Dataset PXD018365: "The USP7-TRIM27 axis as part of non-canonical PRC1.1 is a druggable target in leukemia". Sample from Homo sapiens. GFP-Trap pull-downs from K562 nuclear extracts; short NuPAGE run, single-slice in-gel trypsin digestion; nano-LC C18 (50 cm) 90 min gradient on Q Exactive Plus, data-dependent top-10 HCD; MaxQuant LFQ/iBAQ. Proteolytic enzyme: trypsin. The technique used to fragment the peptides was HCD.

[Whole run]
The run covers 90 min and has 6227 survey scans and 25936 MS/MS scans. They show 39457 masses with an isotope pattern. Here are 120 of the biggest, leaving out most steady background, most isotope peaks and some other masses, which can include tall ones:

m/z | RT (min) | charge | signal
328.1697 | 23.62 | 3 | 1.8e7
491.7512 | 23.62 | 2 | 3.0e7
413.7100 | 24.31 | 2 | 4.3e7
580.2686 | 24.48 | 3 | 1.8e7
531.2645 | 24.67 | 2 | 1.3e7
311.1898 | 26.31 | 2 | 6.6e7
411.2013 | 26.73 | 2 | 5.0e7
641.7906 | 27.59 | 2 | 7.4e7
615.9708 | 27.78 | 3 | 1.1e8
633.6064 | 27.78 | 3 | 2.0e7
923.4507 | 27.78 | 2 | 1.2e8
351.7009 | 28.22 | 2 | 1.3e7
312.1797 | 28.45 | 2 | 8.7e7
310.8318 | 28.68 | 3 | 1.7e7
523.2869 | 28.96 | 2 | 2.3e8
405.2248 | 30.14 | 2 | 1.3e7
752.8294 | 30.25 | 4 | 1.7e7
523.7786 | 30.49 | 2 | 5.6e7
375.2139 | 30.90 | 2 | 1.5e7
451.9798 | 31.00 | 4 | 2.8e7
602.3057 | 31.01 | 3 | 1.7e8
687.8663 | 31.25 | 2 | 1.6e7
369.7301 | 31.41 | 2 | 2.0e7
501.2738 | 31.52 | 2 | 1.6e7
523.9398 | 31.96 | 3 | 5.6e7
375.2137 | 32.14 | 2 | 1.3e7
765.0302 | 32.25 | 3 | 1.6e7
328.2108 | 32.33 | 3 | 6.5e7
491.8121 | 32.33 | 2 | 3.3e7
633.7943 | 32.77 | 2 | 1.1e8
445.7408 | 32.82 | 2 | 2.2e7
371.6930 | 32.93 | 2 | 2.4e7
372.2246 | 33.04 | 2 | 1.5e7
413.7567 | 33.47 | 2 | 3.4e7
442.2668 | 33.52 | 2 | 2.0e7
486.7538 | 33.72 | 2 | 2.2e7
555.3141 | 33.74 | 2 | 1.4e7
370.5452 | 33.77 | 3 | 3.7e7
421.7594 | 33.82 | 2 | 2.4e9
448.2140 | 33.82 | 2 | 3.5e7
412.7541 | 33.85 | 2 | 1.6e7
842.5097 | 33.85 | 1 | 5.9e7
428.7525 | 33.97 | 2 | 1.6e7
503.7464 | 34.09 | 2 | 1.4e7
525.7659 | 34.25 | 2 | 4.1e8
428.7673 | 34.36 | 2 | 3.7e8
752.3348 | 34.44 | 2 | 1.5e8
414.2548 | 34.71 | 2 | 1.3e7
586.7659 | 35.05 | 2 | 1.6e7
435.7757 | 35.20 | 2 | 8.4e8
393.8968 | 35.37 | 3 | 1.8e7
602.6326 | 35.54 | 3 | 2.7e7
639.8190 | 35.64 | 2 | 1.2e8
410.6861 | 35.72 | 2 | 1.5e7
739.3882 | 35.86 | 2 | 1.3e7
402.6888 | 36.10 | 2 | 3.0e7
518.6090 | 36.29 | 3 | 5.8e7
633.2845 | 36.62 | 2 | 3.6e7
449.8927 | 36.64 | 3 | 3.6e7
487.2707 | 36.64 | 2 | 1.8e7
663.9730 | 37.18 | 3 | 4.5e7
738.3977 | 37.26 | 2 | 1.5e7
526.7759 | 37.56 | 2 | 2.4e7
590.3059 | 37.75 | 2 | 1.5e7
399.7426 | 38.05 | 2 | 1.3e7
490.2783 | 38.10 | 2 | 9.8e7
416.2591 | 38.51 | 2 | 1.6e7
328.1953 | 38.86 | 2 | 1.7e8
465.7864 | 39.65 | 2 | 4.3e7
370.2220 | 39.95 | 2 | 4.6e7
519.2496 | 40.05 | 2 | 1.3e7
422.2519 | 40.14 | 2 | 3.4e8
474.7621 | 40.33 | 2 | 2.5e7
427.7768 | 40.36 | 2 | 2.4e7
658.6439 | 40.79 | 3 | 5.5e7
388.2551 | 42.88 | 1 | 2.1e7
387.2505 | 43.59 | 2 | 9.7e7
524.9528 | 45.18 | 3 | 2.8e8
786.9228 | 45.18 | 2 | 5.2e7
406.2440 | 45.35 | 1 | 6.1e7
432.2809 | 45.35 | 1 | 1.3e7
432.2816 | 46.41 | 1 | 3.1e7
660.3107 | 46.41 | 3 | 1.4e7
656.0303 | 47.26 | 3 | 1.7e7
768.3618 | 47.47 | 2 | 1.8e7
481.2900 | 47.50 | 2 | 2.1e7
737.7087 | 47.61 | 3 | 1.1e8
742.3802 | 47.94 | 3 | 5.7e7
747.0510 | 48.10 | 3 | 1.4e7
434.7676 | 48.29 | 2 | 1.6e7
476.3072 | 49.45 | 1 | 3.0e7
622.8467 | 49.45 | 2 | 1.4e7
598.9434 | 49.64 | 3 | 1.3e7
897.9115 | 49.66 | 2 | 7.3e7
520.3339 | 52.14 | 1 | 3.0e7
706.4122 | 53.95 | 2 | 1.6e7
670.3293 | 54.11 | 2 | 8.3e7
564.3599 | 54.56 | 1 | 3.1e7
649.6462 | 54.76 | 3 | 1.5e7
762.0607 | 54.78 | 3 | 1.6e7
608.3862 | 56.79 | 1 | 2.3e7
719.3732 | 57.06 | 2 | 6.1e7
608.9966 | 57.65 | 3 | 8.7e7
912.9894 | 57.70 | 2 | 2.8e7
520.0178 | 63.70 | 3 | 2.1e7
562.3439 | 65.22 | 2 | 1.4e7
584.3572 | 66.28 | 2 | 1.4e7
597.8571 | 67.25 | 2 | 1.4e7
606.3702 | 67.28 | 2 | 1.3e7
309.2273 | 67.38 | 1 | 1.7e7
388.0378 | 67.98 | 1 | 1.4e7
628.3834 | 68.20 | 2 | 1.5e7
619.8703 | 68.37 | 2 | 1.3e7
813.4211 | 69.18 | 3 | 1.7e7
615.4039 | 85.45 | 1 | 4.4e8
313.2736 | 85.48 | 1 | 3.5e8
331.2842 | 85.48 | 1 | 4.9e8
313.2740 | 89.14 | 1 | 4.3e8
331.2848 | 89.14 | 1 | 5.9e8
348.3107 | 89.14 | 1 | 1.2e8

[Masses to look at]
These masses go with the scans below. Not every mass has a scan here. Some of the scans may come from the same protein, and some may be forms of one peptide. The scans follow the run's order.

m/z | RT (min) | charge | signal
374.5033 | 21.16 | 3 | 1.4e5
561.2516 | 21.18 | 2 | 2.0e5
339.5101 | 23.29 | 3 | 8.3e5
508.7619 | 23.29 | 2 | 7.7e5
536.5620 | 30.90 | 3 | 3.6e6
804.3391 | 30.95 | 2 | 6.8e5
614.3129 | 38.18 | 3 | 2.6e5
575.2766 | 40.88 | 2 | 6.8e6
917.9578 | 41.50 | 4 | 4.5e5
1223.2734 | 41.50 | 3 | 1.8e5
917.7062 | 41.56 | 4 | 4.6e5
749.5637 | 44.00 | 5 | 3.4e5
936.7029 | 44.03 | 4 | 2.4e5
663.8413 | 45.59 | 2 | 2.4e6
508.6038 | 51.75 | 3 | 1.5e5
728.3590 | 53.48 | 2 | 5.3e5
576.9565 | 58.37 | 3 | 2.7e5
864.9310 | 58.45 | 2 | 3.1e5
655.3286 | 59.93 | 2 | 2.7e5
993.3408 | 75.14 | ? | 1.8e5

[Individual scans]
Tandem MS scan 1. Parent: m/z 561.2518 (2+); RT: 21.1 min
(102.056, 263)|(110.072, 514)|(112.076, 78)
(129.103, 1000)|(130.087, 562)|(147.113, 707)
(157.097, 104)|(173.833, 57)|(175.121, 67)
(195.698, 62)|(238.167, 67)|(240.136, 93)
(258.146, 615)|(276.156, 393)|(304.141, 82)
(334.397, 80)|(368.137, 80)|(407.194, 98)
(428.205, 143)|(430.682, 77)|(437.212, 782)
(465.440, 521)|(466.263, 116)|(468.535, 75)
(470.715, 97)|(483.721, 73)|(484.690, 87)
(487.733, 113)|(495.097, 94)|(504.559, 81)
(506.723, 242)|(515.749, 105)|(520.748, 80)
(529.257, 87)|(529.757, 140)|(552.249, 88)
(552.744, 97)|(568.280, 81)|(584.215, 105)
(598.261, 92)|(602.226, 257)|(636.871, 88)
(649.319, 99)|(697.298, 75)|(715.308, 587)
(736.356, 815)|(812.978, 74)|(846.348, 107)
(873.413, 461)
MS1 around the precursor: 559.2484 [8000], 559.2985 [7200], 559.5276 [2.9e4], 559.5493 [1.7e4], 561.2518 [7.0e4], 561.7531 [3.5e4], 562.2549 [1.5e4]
Labelled peaks: 147.11: y1 +K | 276.16: y2 +E | 407.19: y3 +M | 649.32: y5 +EL | 736.36: y6 +S | 873.41: y7 +H | 437.21: y7++ | 487.73: y8++ +T | 602.23: b5 | 715.31: b6 +L | 846.35: b7 +M | 129.10: y1-H2O | 130.09: y1-NH3 | 258.15: y2-H2O | 428.21: y7-H2O++ | 368.14: b3-H2O | 584.22: b5-H2O | 697.30: b6-H2O | 552.25: prec-H2O++ | 552.74: prec-NH3++ | 102.06: imm. E | 110.07: imm. H
First choice: M[Oxidation]THSELMEK
Est. probability: 0.99
Protein: BCL-6 corepressor (BCOR, Q6W2J9)

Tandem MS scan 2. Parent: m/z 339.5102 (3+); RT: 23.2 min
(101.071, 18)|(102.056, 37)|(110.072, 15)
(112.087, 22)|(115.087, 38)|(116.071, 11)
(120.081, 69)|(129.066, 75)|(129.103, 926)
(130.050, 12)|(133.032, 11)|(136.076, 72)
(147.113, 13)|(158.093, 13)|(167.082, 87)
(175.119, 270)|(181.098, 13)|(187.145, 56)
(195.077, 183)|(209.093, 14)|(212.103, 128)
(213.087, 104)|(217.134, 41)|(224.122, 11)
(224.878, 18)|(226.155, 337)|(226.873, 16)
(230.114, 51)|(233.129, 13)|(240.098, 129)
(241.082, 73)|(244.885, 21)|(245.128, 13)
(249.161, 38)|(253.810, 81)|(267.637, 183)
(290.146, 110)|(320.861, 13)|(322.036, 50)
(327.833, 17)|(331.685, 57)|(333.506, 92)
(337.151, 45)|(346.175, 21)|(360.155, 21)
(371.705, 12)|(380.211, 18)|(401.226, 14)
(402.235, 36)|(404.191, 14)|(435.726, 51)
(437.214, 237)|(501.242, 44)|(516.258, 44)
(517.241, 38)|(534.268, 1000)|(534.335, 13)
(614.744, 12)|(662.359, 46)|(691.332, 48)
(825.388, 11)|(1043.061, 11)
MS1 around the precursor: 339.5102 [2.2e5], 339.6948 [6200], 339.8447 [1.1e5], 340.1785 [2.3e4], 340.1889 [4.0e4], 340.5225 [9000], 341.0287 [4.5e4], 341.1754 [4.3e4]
Labelled peaks: 175.12: y1 +R | 290.15: y2 +D | 437.21: y3 +F | 534.27: y4 +P | 267.64: y4++ | 662.36: y5 +K | 331.69: y5++ | 380.21: y6++ +P | 253.81: y6+++ | 158.09: y1-NH3 | 516.26: y4-H2O | 517.24: y4-NH3 | 435.73: y7-H2O++ | 240.10: b2-H2O | 241.08: b2-NH3 | 337.15: b3-H2O | 233.13: b4-H2O++ | 101.07: a1 | 230.11: a2 | 333.51: prec-H2O+++ | 217.13: internal-PF-CO | 226.16: internal-PK | 245.13: internal-PF | 360.16: internal-PFD | 102.06: imm. E | 112.09: imm. R-NH3 | 120.08: imm. F
First choice: QEPKPFDR
Est. probability: 0.99
Protein: BCL-6 corepressor (BCOR, Q6W2J9)

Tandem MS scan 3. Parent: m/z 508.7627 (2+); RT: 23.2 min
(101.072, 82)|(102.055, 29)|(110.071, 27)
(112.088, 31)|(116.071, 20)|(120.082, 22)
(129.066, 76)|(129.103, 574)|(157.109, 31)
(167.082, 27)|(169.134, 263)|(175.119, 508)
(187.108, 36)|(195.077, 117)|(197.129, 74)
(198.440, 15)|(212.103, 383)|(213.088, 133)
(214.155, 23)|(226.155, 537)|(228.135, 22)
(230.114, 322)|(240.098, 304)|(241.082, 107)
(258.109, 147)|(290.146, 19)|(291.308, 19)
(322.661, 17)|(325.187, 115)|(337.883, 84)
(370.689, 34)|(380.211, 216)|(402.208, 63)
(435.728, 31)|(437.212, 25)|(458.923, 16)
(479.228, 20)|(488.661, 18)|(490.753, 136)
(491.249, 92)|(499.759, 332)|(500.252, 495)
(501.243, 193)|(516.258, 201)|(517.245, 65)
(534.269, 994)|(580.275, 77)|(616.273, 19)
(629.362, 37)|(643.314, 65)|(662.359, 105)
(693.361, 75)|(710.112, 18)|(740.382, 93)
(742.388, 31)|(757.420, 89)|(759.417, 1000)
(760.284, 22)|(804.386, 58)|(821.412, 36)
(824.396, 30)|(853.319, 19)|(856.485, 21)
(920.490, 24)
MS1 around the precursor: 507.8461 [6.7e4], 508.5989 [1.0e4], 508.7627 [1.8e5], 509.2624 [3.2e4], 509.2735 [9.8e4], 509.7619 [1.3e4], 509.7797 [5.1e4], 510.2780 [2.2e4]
Same neutral mass as scan 2, at another charge and at about the same time. The peaks in common include that scan's y1, y2, y3, y4, y5 and y6++.
Labelled peaks: 175.12: y1 +R | 290.15: y2 +D | 437.21: y3 +F | 534.27: y4 +P | 662.36: y5 +K | 759.42: y6 +P | 380.21: y6++ | 258.11: b2 +QE | 157.11: y1-H2O | 516.26: y4-H2O | 517.25: y4-NH3 | 742.39: y6-NH3 | 435.73: y7-H2O++ | 240.10: b2-H2O | 241.08: b2-NH3 | 824.40: b7-H2O | 101.07: a1 | 230.11: a2 | 499.76: prec-H2O++ | 500.25: prec-NH3++ | 226.16: internal-PK | 102.06: imm. E | 112.09: imm. R-NH3 | 120.08: imm. F
First choice: QEPKPFDR
Est. probability: 0.99
Protein: BCL-6 corepressor (BCOR, Q6W2J9)

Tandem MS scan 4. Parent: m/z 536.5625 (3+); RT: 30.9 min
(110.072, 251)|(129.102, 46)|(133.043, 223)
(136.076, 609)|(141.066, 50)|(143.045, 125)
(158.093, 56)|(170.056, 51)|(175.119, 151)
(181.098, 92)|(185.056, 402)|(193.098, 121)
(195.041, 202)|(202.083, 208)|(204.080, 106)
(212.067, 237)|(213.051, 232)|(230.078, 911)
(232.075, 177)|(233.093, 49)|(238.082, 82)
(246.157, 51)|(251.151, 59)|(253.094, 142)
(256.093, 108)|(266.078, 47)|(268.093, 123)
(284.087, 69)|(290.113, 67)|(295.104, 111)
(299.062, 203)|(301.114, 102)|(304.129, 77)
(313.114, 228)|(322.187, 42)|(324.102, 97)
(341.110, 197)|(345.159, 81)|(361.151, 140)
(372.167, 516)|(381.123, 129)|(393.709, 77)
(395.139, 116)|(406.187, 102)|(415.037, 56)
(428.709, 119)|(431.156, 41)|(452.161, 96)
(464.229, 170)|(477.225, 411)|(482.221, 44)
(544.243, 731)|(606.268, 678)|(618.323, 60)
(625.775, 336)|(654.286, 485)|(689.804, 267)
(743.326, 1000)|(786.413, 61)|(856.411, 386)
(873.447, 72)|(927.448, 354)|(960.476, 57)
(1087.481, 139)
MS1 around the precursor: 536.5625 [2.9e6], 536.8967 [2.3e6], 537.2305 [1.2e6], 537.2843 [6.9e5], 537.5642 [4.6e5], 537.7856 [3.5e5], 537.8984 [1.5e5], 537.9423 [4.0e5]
Labelled peaks: 175.12: y1 +R | 246.16: y2 +A | 406.19: y3 +C[Carbamidomethyl] | 477.23: y4 +A | 606.27: y5 +E | 743.33: y6 +H | 372.17: y6++ | 856.41: y7 +L | 428.71: y7++ | 927.45: y8 +A | 464.23: y8++ | 1087.48: y9 +C[Carbamidomethyl] | 544.24: y9++ | 625.78: y10++ +Y | 654.29: y11++ +G | 689.80: y12++ +A | 230.08: b2 +DN | 301.11: b3 +A | 158.09: y1-NH3 | 212.07: b2-H2O | 213.05: b2-NH3 | 284.09: b3-NH3 | 341.11: b4-NH3 | 202.08: a2 | 204.08: internal-C[Carbamidomethyl]A-CO | 232.08: internal-C[Carbamidomethyl]A | 251.15: internal-LH | 322.19: internal-ALH | 324.10: internal-YC[Carbamidomethyl] | 345.16: internal-C[Carbamidomethyl]AL | 381.12: internal-GYC[Carbamidomethyl] | 395.14: internal-YC[Carbamidomethyl]A | 452.16: internal-AGYC[Carbamidomethyl] | 482.22: internal-C[Carbamidomethyl]ALH | 110.07: imm. H | 133.04: imm. C(cam) | 136.08: imm. Y
First choice: DNAGYC[Carbamidomethyl]ALHEAC[Carbamidomethyl]AR
Est. probability: 0.99
Protein: BCL-6 corepressor (BCOR, Q6W2J9)

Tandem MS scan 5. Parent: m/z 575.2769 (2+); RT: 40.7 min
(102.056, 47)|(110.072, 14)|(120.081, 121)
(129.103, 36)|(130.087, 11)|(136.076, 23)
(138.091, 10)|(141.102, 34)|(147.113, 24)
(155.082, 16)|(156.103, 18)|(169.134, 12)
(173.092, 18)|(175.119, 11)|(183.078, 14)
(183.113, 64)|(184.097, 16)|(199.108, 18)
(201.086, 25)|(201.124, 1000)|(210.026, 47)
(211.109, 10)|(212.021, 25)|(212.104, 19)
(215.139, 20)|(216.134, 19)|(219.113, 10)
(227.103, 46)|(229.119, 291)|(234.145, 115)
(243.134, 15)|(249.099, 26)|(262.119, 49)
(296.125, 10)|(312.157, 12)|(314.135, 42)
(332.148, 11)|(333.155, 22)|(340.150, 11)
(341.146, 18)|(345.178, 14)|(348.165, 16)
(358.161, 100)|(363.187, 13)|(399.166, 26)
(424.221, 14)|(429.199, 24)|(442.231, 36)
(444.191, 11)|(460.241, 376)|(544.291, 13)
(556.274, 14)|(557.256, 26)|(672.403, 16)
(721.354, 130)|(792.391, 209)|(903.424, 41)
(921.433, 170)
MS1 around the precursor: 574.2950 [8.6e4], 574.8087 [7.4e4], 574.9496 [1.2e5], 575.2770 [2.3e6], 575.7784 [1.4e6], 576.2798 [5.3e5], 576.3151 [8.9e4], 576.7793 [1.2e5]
Labelled peaks: 147.11: y1 +K | 234.15: y2 +S | 363.19: y3 +E | 460.24: y4 +P | 721.35: y6 +FN | 792.39: y7 +A | 921.43: y8 +E | 229.12: b2 +DL | 358.16: b3 +E | 429.20: b4 +A | 129.10: y1-H2O | 130.09: y1-NH3 | 216.13: y2-H2O | 345.18: y3-H2O | 442.23: y4-H2O | 556.27: y5-H2O | 557.26: y5-NH3 | 903.42: y8-H2O | 211.11: b2-H2O | 340.15: b3-H2O | 201.12: a2 | 173.09: internal-EA-CO | 183.08: internal-EA-H2O | 199.11: internal-PE-CO | 201.09: internal-EA | 212.10: internal-NP | 215.14: internal-LE-CO | 219.11: internal-AF | 227.10: internal-PE | 243.13: internal-LE | 262.12: internal-FN | 296.13: internal-PES-H2O | 314.14: internal-PES | 333.16: internal-AFN | 341.15: internal-NPE | 102.06: imm. E | 120.08: imm. F
First choice: DLEAFNPESK
Est. probability: 0.99
Protein: BCL-6 corepressor (BCOR, Q6W2J9)

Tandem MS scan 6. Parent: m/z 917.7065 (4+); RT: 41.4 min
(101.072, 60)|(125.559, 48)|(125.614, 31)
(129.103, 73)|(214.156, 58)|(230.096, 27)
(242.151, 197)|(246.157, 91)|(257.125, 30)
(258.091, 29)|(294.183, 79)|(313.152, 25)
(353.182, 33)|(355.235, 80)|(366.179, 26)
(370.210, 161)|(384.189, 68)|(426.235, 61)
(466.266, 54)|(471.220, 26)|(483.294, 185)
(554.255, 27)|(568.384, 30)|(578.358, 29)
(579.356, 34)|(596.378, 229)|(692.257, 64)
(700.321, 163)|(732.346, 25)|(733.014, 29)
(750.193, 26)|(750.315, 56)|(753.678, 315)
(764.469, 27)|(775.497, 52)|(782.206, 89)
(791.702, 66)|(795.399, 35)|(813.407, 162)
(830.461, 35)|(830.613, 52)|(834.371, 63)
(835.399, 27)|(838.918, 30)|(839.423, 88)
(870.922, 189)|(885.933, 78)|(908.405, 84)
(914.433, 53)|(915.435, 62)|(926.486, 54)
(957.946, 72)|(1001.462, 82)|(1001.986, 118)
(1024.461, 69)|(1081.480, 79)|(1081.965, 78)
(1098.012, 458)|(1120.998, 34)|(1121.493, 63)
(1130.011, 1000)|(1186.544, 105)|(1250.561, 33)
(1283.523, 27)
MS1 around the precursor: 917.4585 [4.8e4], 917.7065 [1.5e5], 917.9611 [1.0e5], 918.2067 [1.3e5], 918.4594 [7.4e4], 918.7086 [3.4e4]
Labelled peaks: 246.16: y2 +AR | 813.41: y7 | 870.92: y15++ | 914.43: y16++ +S | 957.95: y17++ +S | 1001.46: y18++ +S | 1081.48: y19++ +C[Carbamidomethyl] | 1130.01: y20++ +P | 753.68: y20+++ | 1186.54: y21++ +L | 1250.56: y22++ +Q | 1024.46: y28+++ | 242.15: b2 +LQ | 370.21: b3 +Q | 483.29: b4 +L | 596.38: b5 +L | 764.47: b7 +PA | 838.92: y15-CH4SO++ | 1098.01: y20-CH4SO++ | 1121.00: y20-H2O++ | 1121.49: y20-NH3++ | 353.18: b3-NH3 | 466.27: b4-NH3 | 578.36: b5-H2O | 579.36: b5-NH3 | 214.16: a2 | 568.38: a5 | 230.10: internal-PC[Carbamidomethyl]-CO | 257.13: internal-QQ | 258.09: internal-PC[Carbamidomethyl] | 313.15: internal-SPQ | 355.24: internal-QLL | 384.19: internal-PASQ | 471.22: internal-PASQS | 101.07: imm. Q | 839.42: y15-CH4SO++ 13C
First choice: LQQLLPASQSTQLPC[Carbamidomethyl]SSSPQETTQSRPM[Oxidation]PPEAR at M+1
Est. probability: 0.85
Protein: BCL-6 corepressor (BCOR, Q6W2J9)

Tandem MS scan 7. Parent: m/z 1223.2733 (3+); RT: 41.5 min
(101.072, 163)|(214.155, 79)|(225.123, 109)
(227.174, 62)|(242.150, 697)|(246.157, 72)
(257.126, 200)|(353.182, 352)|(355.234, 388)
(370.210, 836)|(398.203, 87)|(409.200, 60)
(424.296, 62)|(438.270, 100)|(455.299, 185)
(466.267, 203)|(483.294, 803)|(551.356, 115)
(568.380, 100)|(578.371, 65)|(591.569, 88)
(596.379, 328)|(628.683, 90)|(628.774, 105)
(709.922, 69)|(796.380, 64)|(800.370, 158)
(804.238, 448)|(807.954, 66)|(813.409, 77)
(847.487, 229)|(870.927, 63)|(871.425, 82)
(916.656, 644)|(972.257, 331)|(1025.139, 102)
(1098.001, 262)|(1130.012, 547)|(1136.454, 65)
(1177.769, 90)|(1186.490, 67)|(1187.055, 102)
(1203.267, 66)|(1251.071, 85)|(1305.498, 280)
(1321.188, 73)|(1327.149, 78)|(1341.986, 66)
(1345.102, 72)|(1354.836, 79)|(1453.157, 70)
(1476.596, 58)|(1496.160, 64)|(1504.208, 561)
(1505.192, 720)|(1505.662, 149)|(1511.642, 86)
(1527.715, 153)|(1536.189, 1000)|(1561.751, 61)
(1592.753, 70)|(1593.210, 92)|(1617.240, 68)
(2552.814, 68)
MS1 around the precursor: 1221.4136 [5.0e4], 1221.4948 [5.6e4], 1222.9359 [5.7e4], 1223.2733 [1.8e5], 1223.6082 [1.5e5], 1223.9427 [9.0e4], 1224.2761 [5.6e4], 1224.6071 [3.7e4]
Labelled peaks: 246.16: y2 +AR | 870.93: y15++ | 1130.01: y20++ | 1592.75: y29++ | 242.15: b2 +LQ | 370.21: b3 +Q | 483.29: b4 +L | 596.38: b5 +L | 1527.72: y28-NH3++ | 225.12: b2-NH3 | 353.18: b3-NH3 | 466.27: b4-NH3 | 578.37: b5-H2O | 214.16: a2 | 455.30: a4 | 568.38: a5 | 227.17: internal-LL | 257.13: internal-QQ | 355.23: internal-QLL | 101.07: imm. Q | 871.43: y15++ 13C
First choice: LQQLLPASQSTQLPC[Carbamidomethyl]SSSPQETTQSRPM[Oxidation]PPEAR at M+1
Est. probability: 0.60
Protein: BCL-6 corepressor (BCOR, Q6W2J9), if the peptide is right

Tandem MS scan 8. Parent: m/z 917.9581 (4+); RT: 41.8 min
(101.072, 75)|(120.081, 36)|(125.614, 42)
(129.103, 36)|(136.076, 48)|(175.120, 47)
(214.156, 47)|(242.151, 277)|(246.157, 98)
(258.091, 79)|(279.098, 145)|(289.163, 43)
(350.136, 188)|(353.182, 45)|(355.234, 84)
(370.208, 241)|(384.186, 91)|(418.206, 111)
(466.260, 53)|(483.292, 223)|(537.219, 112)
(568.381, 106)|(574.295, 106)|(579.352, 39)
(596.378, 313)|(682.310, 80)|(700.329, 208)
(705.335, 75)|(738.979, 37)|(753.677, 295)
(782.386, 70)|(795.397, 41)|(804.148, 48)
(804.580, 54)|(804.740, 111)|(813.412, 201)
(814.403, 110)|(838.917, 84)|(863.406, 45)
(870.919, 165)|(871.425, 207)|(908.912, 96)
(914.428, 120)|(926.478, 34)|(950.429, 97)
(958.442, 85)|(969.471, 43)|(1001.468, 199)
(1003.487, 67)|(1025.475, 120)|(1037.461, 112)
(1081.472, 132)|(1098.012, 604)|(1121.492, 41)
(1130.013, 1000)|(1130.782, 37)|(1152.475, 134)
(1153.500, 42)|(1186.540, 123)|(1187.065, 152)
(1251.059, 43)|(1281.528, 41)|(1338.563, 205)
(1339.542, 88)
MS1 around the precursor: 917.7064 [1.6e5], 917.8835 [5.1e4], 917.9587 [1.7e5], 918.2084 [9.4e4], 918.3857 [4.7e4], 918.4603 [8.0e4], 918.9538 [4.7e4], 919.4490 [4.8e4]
Labelled peaks: 175.12: y1 +R | 246.16: y2 +A | 870.92: y15++ | 914.43: y16++ +S | 1001.47: y18++ +SS | 1081.47: y19++ +C[Carbamidomethyl] | 1130.01: y20++ +P | 753.68: y20+++ | 1186.54: y21++ +L | 242.15: b2 +LQ | 370.21: b3 +Q | 483.29: b4 +L | 596.38: b5 +L | 795.40: y7-H2O | 838.92: y15-CH4SO++ | 969.47: y18-CH4SO++ | 1098.01: y20-CH4SO++ | 1121.49: y20-NH3++ | 353.18: b3-NH3 | 466.26: b4-NH3 | 579.35: b5-NH3 | 214.16: a2 | 568.38: a5 | 258.09: internal-PC[Carbamidomethyl] | 355.23: internal-QLL | 384.19: internal-PASQ | 101.07: imm. Q | 871.43: y15++ 13C
First choice: LQQLLPASQSTQLPC[Carbamidomethyl]SSSPQETTQSRPM[Oxidation]PPEAR at M+2
Est. probability: 0.85
Protein: BCL-6 corepressor (BCOR, Q6W2J9)

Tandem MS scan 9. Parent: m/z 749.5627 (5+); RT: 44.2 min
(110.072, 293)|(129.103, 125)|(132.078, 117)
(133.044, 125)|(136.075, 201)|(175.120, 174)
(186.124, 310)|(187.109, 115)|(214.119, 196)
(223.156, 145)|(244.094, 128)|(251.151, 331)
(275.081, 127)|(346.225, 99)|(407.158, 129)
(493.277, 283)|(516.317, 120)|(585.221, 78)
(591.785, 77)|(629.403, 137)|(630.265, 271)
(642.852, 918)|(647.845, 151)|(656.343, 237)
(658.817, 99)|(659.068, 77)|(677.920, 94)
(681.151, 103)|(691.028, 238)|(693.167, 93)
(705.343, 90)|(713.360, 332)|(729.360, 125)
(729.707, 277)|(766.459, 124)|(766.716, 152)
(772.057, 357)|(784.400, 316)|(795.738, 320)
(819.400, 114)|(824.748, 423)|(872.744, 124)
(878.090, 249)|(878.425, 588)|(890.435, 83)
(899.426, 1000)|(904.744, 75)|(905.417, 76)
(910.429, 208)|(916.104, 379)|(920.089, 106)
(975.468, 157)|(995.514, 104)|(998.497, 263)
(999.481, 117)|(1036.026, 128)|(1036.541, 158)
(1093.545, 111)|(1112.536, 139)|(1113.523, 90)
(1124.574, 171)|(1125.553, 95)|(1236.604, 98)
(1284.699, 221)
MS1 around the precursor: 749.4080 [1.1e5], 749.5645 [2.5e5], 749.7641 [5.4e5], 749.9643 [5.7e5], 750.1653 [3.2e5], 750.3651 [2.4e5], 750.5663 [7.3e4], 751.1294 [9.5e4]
Labelled peaks: 175.12: y1 +R | 516.32: y4 +EIV | 629.40: y5 +L | 766.46: y6 +H | 995.51: y8 +ND | 1124.57: y9 +E | 647.85: y11++ +AV | 705.34: y12++ +D | 1036.03: y18++ | 691.03: y18+++ | 1093.55: y19++ +D | 729.36: y19+++ | 772.06: y20+++ +Q | 795.74: y21+++ +A | 1236.60: y22++ +S | 824.75: y22+++ | 878.09: y23+++ +C[Carbamidomethyl] | 916.10: y24+++ +N | 251.15: b2 +HL | 493.28: b4 +LE | 656.34: b5 +Y | 713.36: b6 +G | 784.40: b7 +A | 899.43: b8 +D | 998.50: b9 +V | 1112.54: b10 +N | 346.23: b3-H2O | 223.16: a2 | 186.12: internal-VN-CO | 214.12: internal-VN | 244.09: internal-QD | 275.08: internal-NC[Carbamidomethyl] | 407.16: internal-YGAD | 110.07: imm. H | 133.04: imm. C(cam) | 136.08: imm. Y | 878.43: y23+++ 13C
First choice: HLLEYGADVNC[Carbamidomethyl]SAQDGTRPLHDAVENDHLEIVR
Est. probability: 0.99
Protein: BCL-6 corepressor (BCOR, Q6W2J9)

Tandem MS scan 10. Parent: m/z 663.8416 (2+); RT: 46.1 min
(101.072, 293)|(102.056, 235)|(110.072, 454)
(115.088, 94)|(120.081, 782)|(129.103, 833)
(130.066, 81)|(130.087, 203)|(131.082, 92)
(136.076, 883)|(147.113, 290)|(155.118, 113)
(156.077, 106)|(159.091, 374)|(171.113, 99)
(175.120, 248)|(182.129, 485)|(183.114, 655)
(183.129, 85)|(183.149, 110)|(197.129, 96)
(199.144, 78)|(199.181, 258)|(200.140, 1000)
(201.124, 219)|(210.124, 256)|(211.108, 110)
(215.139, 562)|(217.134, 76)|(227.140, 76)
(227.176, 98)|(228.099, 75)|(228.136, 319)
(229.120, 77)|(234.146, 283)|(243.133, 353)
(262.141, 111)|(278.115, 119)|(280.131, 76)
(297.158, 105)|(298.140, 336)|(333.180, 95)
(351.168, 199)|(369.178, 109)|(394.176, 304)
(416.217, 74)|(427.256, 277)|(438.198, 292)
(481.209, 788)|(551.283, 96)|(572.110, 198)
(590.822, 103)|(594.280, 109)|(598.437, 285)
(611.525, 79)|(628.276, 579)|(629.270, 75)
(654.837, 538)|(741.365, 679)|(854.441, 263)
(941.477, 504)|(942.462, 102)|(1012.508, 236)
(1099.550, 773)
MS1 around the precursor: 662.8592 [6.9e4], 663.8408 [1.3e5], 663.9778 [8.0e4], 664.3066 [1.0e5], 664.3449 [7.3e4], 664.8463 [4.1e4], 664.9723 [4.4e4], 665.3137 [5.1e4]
Labelled peaks: 147.11: y1 +K | 234.15: y2 +S | 394.18: y3 +C[Carbamidomethyl] | 481.21: y4 +S | 628.28: y5 +F | 741.37: y6 +L | 854.44: y7 +L | 941.48: y8 +S | 1012.51: y9 +A | 1099.55: y10 +S | 228.14: b2 +QV | 129.10: y1-H2O | 130.09: y1-NH3 | 210.12: b2-H2O | 211.11: b2-NH3 | 297.16: b3-H2O | 298.14: b3-NH3 | 369.18: b4-NH3 | 101.07: a1 | 200.14: a2 | 654.84: prec-H2O++ | 183.11: internal-SL-H2O | 199.18: internal-LL-CO | 201.12: internal-SL | 227.18: internal-LL | 120.08: imm. F
First choice: QVSASLLFSC[Carbamidomethyl]SK
Est. probability: 0.99
Protein: BCL-6 corepressor (BCOR, Q6W2J9)

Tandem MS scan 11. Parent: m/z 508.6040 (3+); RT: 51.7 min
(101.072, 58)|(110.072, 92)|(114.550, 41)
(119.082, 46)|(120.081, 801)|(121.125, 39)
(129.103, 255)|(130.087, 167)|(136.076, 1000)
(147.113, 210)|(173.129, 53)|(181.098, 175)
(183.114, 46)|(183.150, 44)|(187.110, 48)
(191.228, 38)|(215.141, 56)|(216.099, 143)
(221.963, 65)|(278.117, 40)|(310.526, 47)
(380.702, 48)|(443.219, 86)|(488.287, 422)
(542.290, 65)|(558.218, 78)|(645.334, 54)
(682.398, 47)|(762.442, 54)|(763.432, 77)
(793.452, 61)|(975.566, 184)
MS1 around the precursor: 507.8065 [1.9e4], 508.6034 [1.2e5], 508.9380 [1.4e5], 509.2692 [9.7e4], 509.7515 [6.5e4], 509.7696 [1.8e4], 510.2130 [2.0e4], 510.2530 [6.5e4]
Labelled peaks: none made
First choice: no confident match

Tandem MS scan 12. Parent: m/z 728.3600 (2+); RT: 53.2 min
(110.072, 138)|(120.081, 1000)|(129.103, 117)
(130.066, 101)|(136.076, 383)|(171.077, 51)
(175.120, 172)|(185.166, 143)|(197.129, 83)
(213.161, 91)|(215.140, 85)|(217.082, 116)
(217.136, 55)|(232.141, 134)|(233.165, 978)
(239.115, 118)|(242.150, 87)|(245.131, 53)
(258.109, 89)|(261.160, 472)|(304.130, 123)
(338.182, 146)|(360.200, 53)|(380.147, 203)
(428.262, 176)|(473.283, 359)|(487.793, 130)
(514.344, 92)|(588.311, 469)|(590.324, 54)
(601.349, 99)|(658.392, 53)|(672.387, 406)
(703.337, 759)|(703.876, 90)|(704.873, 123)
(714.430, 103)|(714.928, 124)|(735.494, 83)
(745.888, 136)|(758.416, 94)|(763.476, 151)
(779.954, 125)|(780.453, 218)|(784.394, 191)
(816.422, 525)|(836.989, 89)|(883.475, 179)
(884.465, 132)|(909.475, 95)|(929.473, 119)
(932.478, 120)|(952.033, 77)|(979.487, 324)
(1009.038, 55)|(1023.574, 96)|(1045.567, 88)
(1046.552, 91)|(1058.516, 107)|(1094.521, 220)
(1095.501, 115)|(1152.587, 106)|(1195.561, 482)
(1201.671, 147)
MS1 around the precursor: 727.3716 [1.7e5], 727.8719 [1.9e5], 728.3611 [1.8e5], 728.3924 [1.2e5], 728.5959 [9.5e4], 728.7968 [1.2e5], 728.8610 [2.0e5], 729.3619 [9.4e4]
Labelled peaks: 175.12: y1 +R | 232.14: y2 +G | 360.20: y3 +Q | 473.28: y4 +L | 588.31: y5 +D | 703.34: y6 +N[Deamidated] | 816.42: y7 +L | 979.49: y8 +Y | 1094.52: y9 +D | 1195.56: y10 +T | 261.16: b2 +FL | 233.17: a2 | 197.13: internal-LT-H2O | 215.14: internal-LT | 217.08: internal-TD | 242.15: internal-LQ | 380.15: internal-TDY | 120.08: imm. F | 136.08: imm. Y
First choice: FLTDYLN[Deamidated]DLQGR
Est. probability: 0.99
Protein: BCL-6 corepressor (BCOR, Q6W2J9)

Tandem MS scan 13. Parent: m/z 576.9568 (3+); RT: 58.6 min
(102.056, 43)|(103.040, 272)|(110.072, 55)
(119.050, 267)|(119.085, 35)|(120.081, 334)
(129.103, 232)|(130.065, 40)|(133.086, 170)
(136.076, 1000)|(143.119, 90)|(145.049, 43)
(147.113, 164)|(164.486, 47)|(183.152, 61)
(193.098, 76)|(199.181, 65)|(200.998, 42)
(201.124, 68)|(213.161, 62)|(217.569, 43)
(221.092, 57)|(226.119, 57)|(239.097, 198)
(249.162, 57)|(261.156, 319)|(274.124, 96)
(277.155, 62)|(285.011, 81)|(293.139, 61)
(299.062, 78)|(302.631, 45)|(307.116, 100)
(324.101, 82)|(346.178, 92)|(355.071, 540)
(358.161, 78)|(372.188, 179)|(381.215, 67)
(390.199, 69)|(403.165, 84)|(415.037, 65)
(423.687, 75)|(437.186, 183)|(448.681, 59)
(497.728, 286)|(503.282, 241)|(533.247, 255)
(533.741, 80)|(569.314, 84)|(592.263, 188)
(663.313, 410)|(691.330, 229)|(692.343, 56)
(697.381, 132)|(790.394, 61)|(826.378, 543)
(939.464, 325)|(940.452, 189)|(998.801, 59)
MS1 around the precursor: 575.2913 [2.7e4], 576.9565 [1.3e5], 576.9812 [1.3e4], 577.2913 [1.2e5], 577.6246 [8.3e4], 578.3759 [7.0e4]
Labelled peaks: 147.11: y1 +K | 261.16: y2 +N | 390.20: y3 +E | 503.28: y4 +L | 663.31: y5 +C[Carbamidomethyl] | 826.38: y6 +Y | 939.46: y7 +L | 592.26: b5 | 691.33: b6 +V | 790.39: b7 +V | 129.10: y1-H2O | 372.19: y3-H2O | 143.12: a2 | 193.10: internal-GY-CO | 213.16: internal-VL | 221.09: internal-GY | 249.16: internal-LY-CO | 274.12: internal-C[Carbamidomethyl]L | 277.16: internal-LY | 324.10: internal-YC[Carbamidomethyl] | 358.16: internal-EEV | 403.17: internal-C[Carbamidomethyl]LE | 437.19: internal-LYC[Carbamidomethyl] | 102.06: imm. E | 136.08: imm. Y
First choice: LGYEEVVLYC[Carbamidomethyl]LENK
Est. probability: 0.99
Protein: BCL-6 corepressor (BCOR, Q6W2J9)

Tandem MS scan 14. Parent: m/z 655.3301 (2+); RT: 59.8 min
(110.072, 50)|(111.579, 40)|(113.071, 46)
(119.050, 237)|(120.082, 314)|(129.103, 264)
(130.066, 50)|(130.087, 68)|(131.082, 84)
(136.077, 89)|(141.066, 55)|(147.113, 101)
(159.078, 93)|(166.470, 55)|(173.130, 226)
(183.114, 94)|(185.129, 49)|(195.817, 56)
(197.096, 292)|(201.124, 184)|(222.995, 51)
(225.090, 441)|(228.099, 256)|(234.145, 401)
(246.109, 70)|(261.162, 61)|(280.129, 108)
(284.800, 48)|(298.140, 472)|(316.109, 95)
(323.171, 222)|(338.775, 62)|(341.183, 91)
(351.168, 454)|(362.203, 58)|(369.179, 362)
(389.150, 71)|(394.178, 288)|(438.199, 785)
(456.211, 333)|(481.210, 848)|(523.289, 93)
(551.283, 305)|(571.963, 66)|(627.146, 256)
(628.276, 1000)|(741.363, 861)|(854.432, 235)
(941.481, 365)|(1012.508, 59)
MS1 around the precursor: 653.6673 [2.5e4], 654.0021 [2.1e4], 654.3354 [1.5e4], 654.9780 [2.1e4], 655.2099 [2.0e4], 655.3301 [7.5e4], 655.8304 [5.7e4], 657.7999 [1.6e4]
Against scan 10, the neutral mass is about 17.02 Da lighter. Shared peaks include scan 10's y1, y2, y3, y4, y5, y6, y8 and y9.
Labelled peaks: 147.11: y1 +K | 234.15: y2 +S | 394.18: y3 +C[Carbamidomethyl] | 481.21: y4 +S | 628.28: y5 +F | 741.36: y6 +L | 941.48: y8 +SL | 1012.51: y9 +A | 298.14: b3 +[Gln->pyro-Glu]-QVS | 369.18: b4 +A | 456.21: b5 +S | 129.10: y1-H2O | 130.09: y1-NH3 | 280.13: b3-H2O | 351.17: b4-H2O | 438.20: b5-H2O | 551.28: b6-H2O | 183.11: a2 | 341.18: a4 | 131.08: internal-SA-CO | 141.07: internal-SA-H2O | 159.08: internal-SA | 173.13: internal-SL-CO | 201.12: internal-SL | 228.10: internal-SAS-H2O | 246.11: internal-SAS | 261.16: internal-LF | 120.08: imm. F
First choice: [Gln->pyro-Glu]-QVSASLLFSC[Carbamidomethyl]SK
Est. probability: 0.99
Protein: BCL-6 corepressor (BCOR, Q6W2J9)

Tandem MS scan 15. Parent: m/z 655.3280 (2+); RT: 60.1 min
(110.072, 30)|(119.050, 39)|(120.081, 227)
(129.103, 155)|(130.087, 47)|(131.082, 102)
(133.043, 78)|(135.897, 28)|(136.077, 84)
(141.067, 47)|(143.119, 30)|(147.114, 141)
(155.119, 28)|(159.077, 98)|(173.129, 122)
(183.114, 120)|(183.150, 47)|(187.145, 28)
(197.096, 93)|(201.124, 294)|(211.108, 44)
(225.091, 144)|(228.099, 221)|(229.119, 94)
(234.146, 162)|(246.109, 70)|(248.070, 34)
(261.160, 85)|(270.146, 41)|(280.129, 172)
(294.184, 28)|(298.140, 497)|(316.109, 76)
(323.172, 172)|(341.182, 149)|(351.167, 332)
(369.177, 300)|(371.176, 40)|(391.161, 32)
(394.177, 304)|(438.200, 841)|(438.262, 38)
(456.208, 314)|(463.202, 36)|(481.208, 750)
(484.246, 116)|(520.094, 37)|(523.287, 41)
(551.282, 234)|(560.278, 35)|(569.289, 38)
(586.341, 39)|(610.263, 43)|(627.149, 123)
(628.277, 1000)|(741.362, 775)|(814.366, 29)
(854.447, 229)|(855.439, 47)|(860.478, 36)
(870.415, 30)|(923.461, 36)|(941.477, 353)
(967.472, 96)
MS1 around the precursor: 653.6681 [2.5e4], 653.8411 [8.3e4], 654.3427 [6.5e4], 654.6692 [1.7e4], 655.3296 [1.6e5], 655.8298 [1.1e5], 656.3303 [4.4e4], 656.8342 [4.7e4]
The same precursor as scan 14 and at about the same time. The peaks in common include that scan's b5, y1, y2, y3, y4, y5, y6 and y8.
Labelled peaks: 147.11: y1 +K | 234.15: y2 +S | 394.18: y3 +C[Carbamidomethyl] | 481.21: y4 +S | 628.28: y5 +F | 741.36: y6 +L | 854.45: y7 +L | 941.48: y8 +S | 211.11: b2 +[Gln->pyro-Glu]-QV | 298.14: b3 +S | 369.18: b4 +A | 456.21: b5 +S | 569.29: b6 +L | 129.10: y1-H2O | 130.09: y1-NH3 | 463.20: y4-H2O | 610.26: y5-H2O | 923.46: y8-H2O | 280.13: b3-H2O | 351.17: b4-H2O | 438.20: b5-H2O | 551.28: b6-H2O | 183.11: a2 | 270.15: a3 | 341.18: a4 | 131.08: internal-SA-CO | 141.07: internal-SA-H2O | 159.08: internal-SA | 173.13: internal-SL-CO | 201.12: internal-SL | 228.10: internal-SAS-H2O | 246.11: internal-SAS | 248.07: internal-SC[Carbamidomethyl] | 261.16: internal-LF | 120.08: imm. F | 133.04: imm. C(cam)
First choice: [Gln->pyro-Glu]-QVSASLLFSC[Carbamidomethyl]SK
Est. probability: 0.99
Protein: BCL-6 corepressor (BCOR, Q6W2J9)

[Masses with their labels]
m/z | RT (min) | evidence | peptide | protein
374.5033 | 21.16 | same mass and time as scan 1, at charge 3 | M[Oxidation]THSELMEK | BCOR
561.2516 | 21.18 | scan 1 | M[Oxidation]THSELMEK | BCOR
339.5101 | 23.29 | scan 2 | QEPKPFDR | BCOR
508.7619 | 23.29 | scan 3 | QEPKPFDR | BCOR
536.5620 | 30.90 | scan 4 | DNAGYC[Carbamidomethyl]ALHEAC[Carbamidomethyl]AR | BCOR
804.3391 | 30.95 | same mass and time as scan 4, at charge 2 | DNAGYC[Carbamidomethyl]ALHEAC[Carbamidomethyl]AR | BCOR
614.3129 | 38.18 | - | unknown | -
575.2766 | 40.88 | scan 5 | DLEAFNPESK | BCOR
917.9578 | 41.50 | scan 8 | LQQLLPASQSTQLPC[Carbamidomethyl]SSSPQETTQSRPM[Oxidation]PPEAR at M+2 | BCOR
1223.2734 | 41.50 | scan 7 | LQQLLPASQSTQLPC[Carbamidomethyl]SSSPQETTQSRPM[Oxidation]PPEAR at M+1 (uncertain) | BCOR, if the peptide is right
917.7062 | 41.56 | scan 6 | LQQLLPASQSTQLPC[Carbamidomethyl]SSSPQETTQSRPM[Oxidation]PPEAR at M+1 | BCOR
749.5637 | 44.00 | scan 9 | HLLEYGADVNC[Carbamidomethyl]SAQDGTRPLHDAVENDHLEIVR | BCOR
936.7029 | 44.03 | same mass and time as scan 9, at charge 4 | HLLEYGADVNC[Carbamidomethyl]SAQDGTRPLHDAVENDHLEIVR | BCOR
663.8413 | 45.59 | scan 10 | QVSASLLFSC[Carbamidomethyl]SK | BCOR
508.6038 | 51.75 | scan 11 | unknown | -
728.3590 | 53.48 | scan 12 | FLTDYLN[Deamidated]DLQGR | BCOR
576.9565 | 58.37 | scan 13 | LGYEEVVLYC[Carbamidomethyl]LENK | BCOR
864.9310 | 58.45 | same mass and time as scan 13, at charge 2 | LGYEEVVLYC[Carbamidomethyl]LENK | BCOR
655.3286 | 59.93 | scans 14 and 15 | [Gln->pyro-Glu]-QVSASLLFSC[Carbamidomethyl]SK | BCOR
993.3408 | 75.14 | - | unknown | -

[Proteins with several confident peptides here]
- Scans 1, 2, 3, 4, 5, 6, 8, 9, 10, 12, 13, 14 and 15: 9 peptides of BCL-6 corepressor (BCOR, Q6W2J9). These scans cover residues 1414-1454, 1473-1486, 1494-1507, 1515-1547, 1569-1589 and 1700-1721 of its 1755 residues. Scan 7 may belong here too.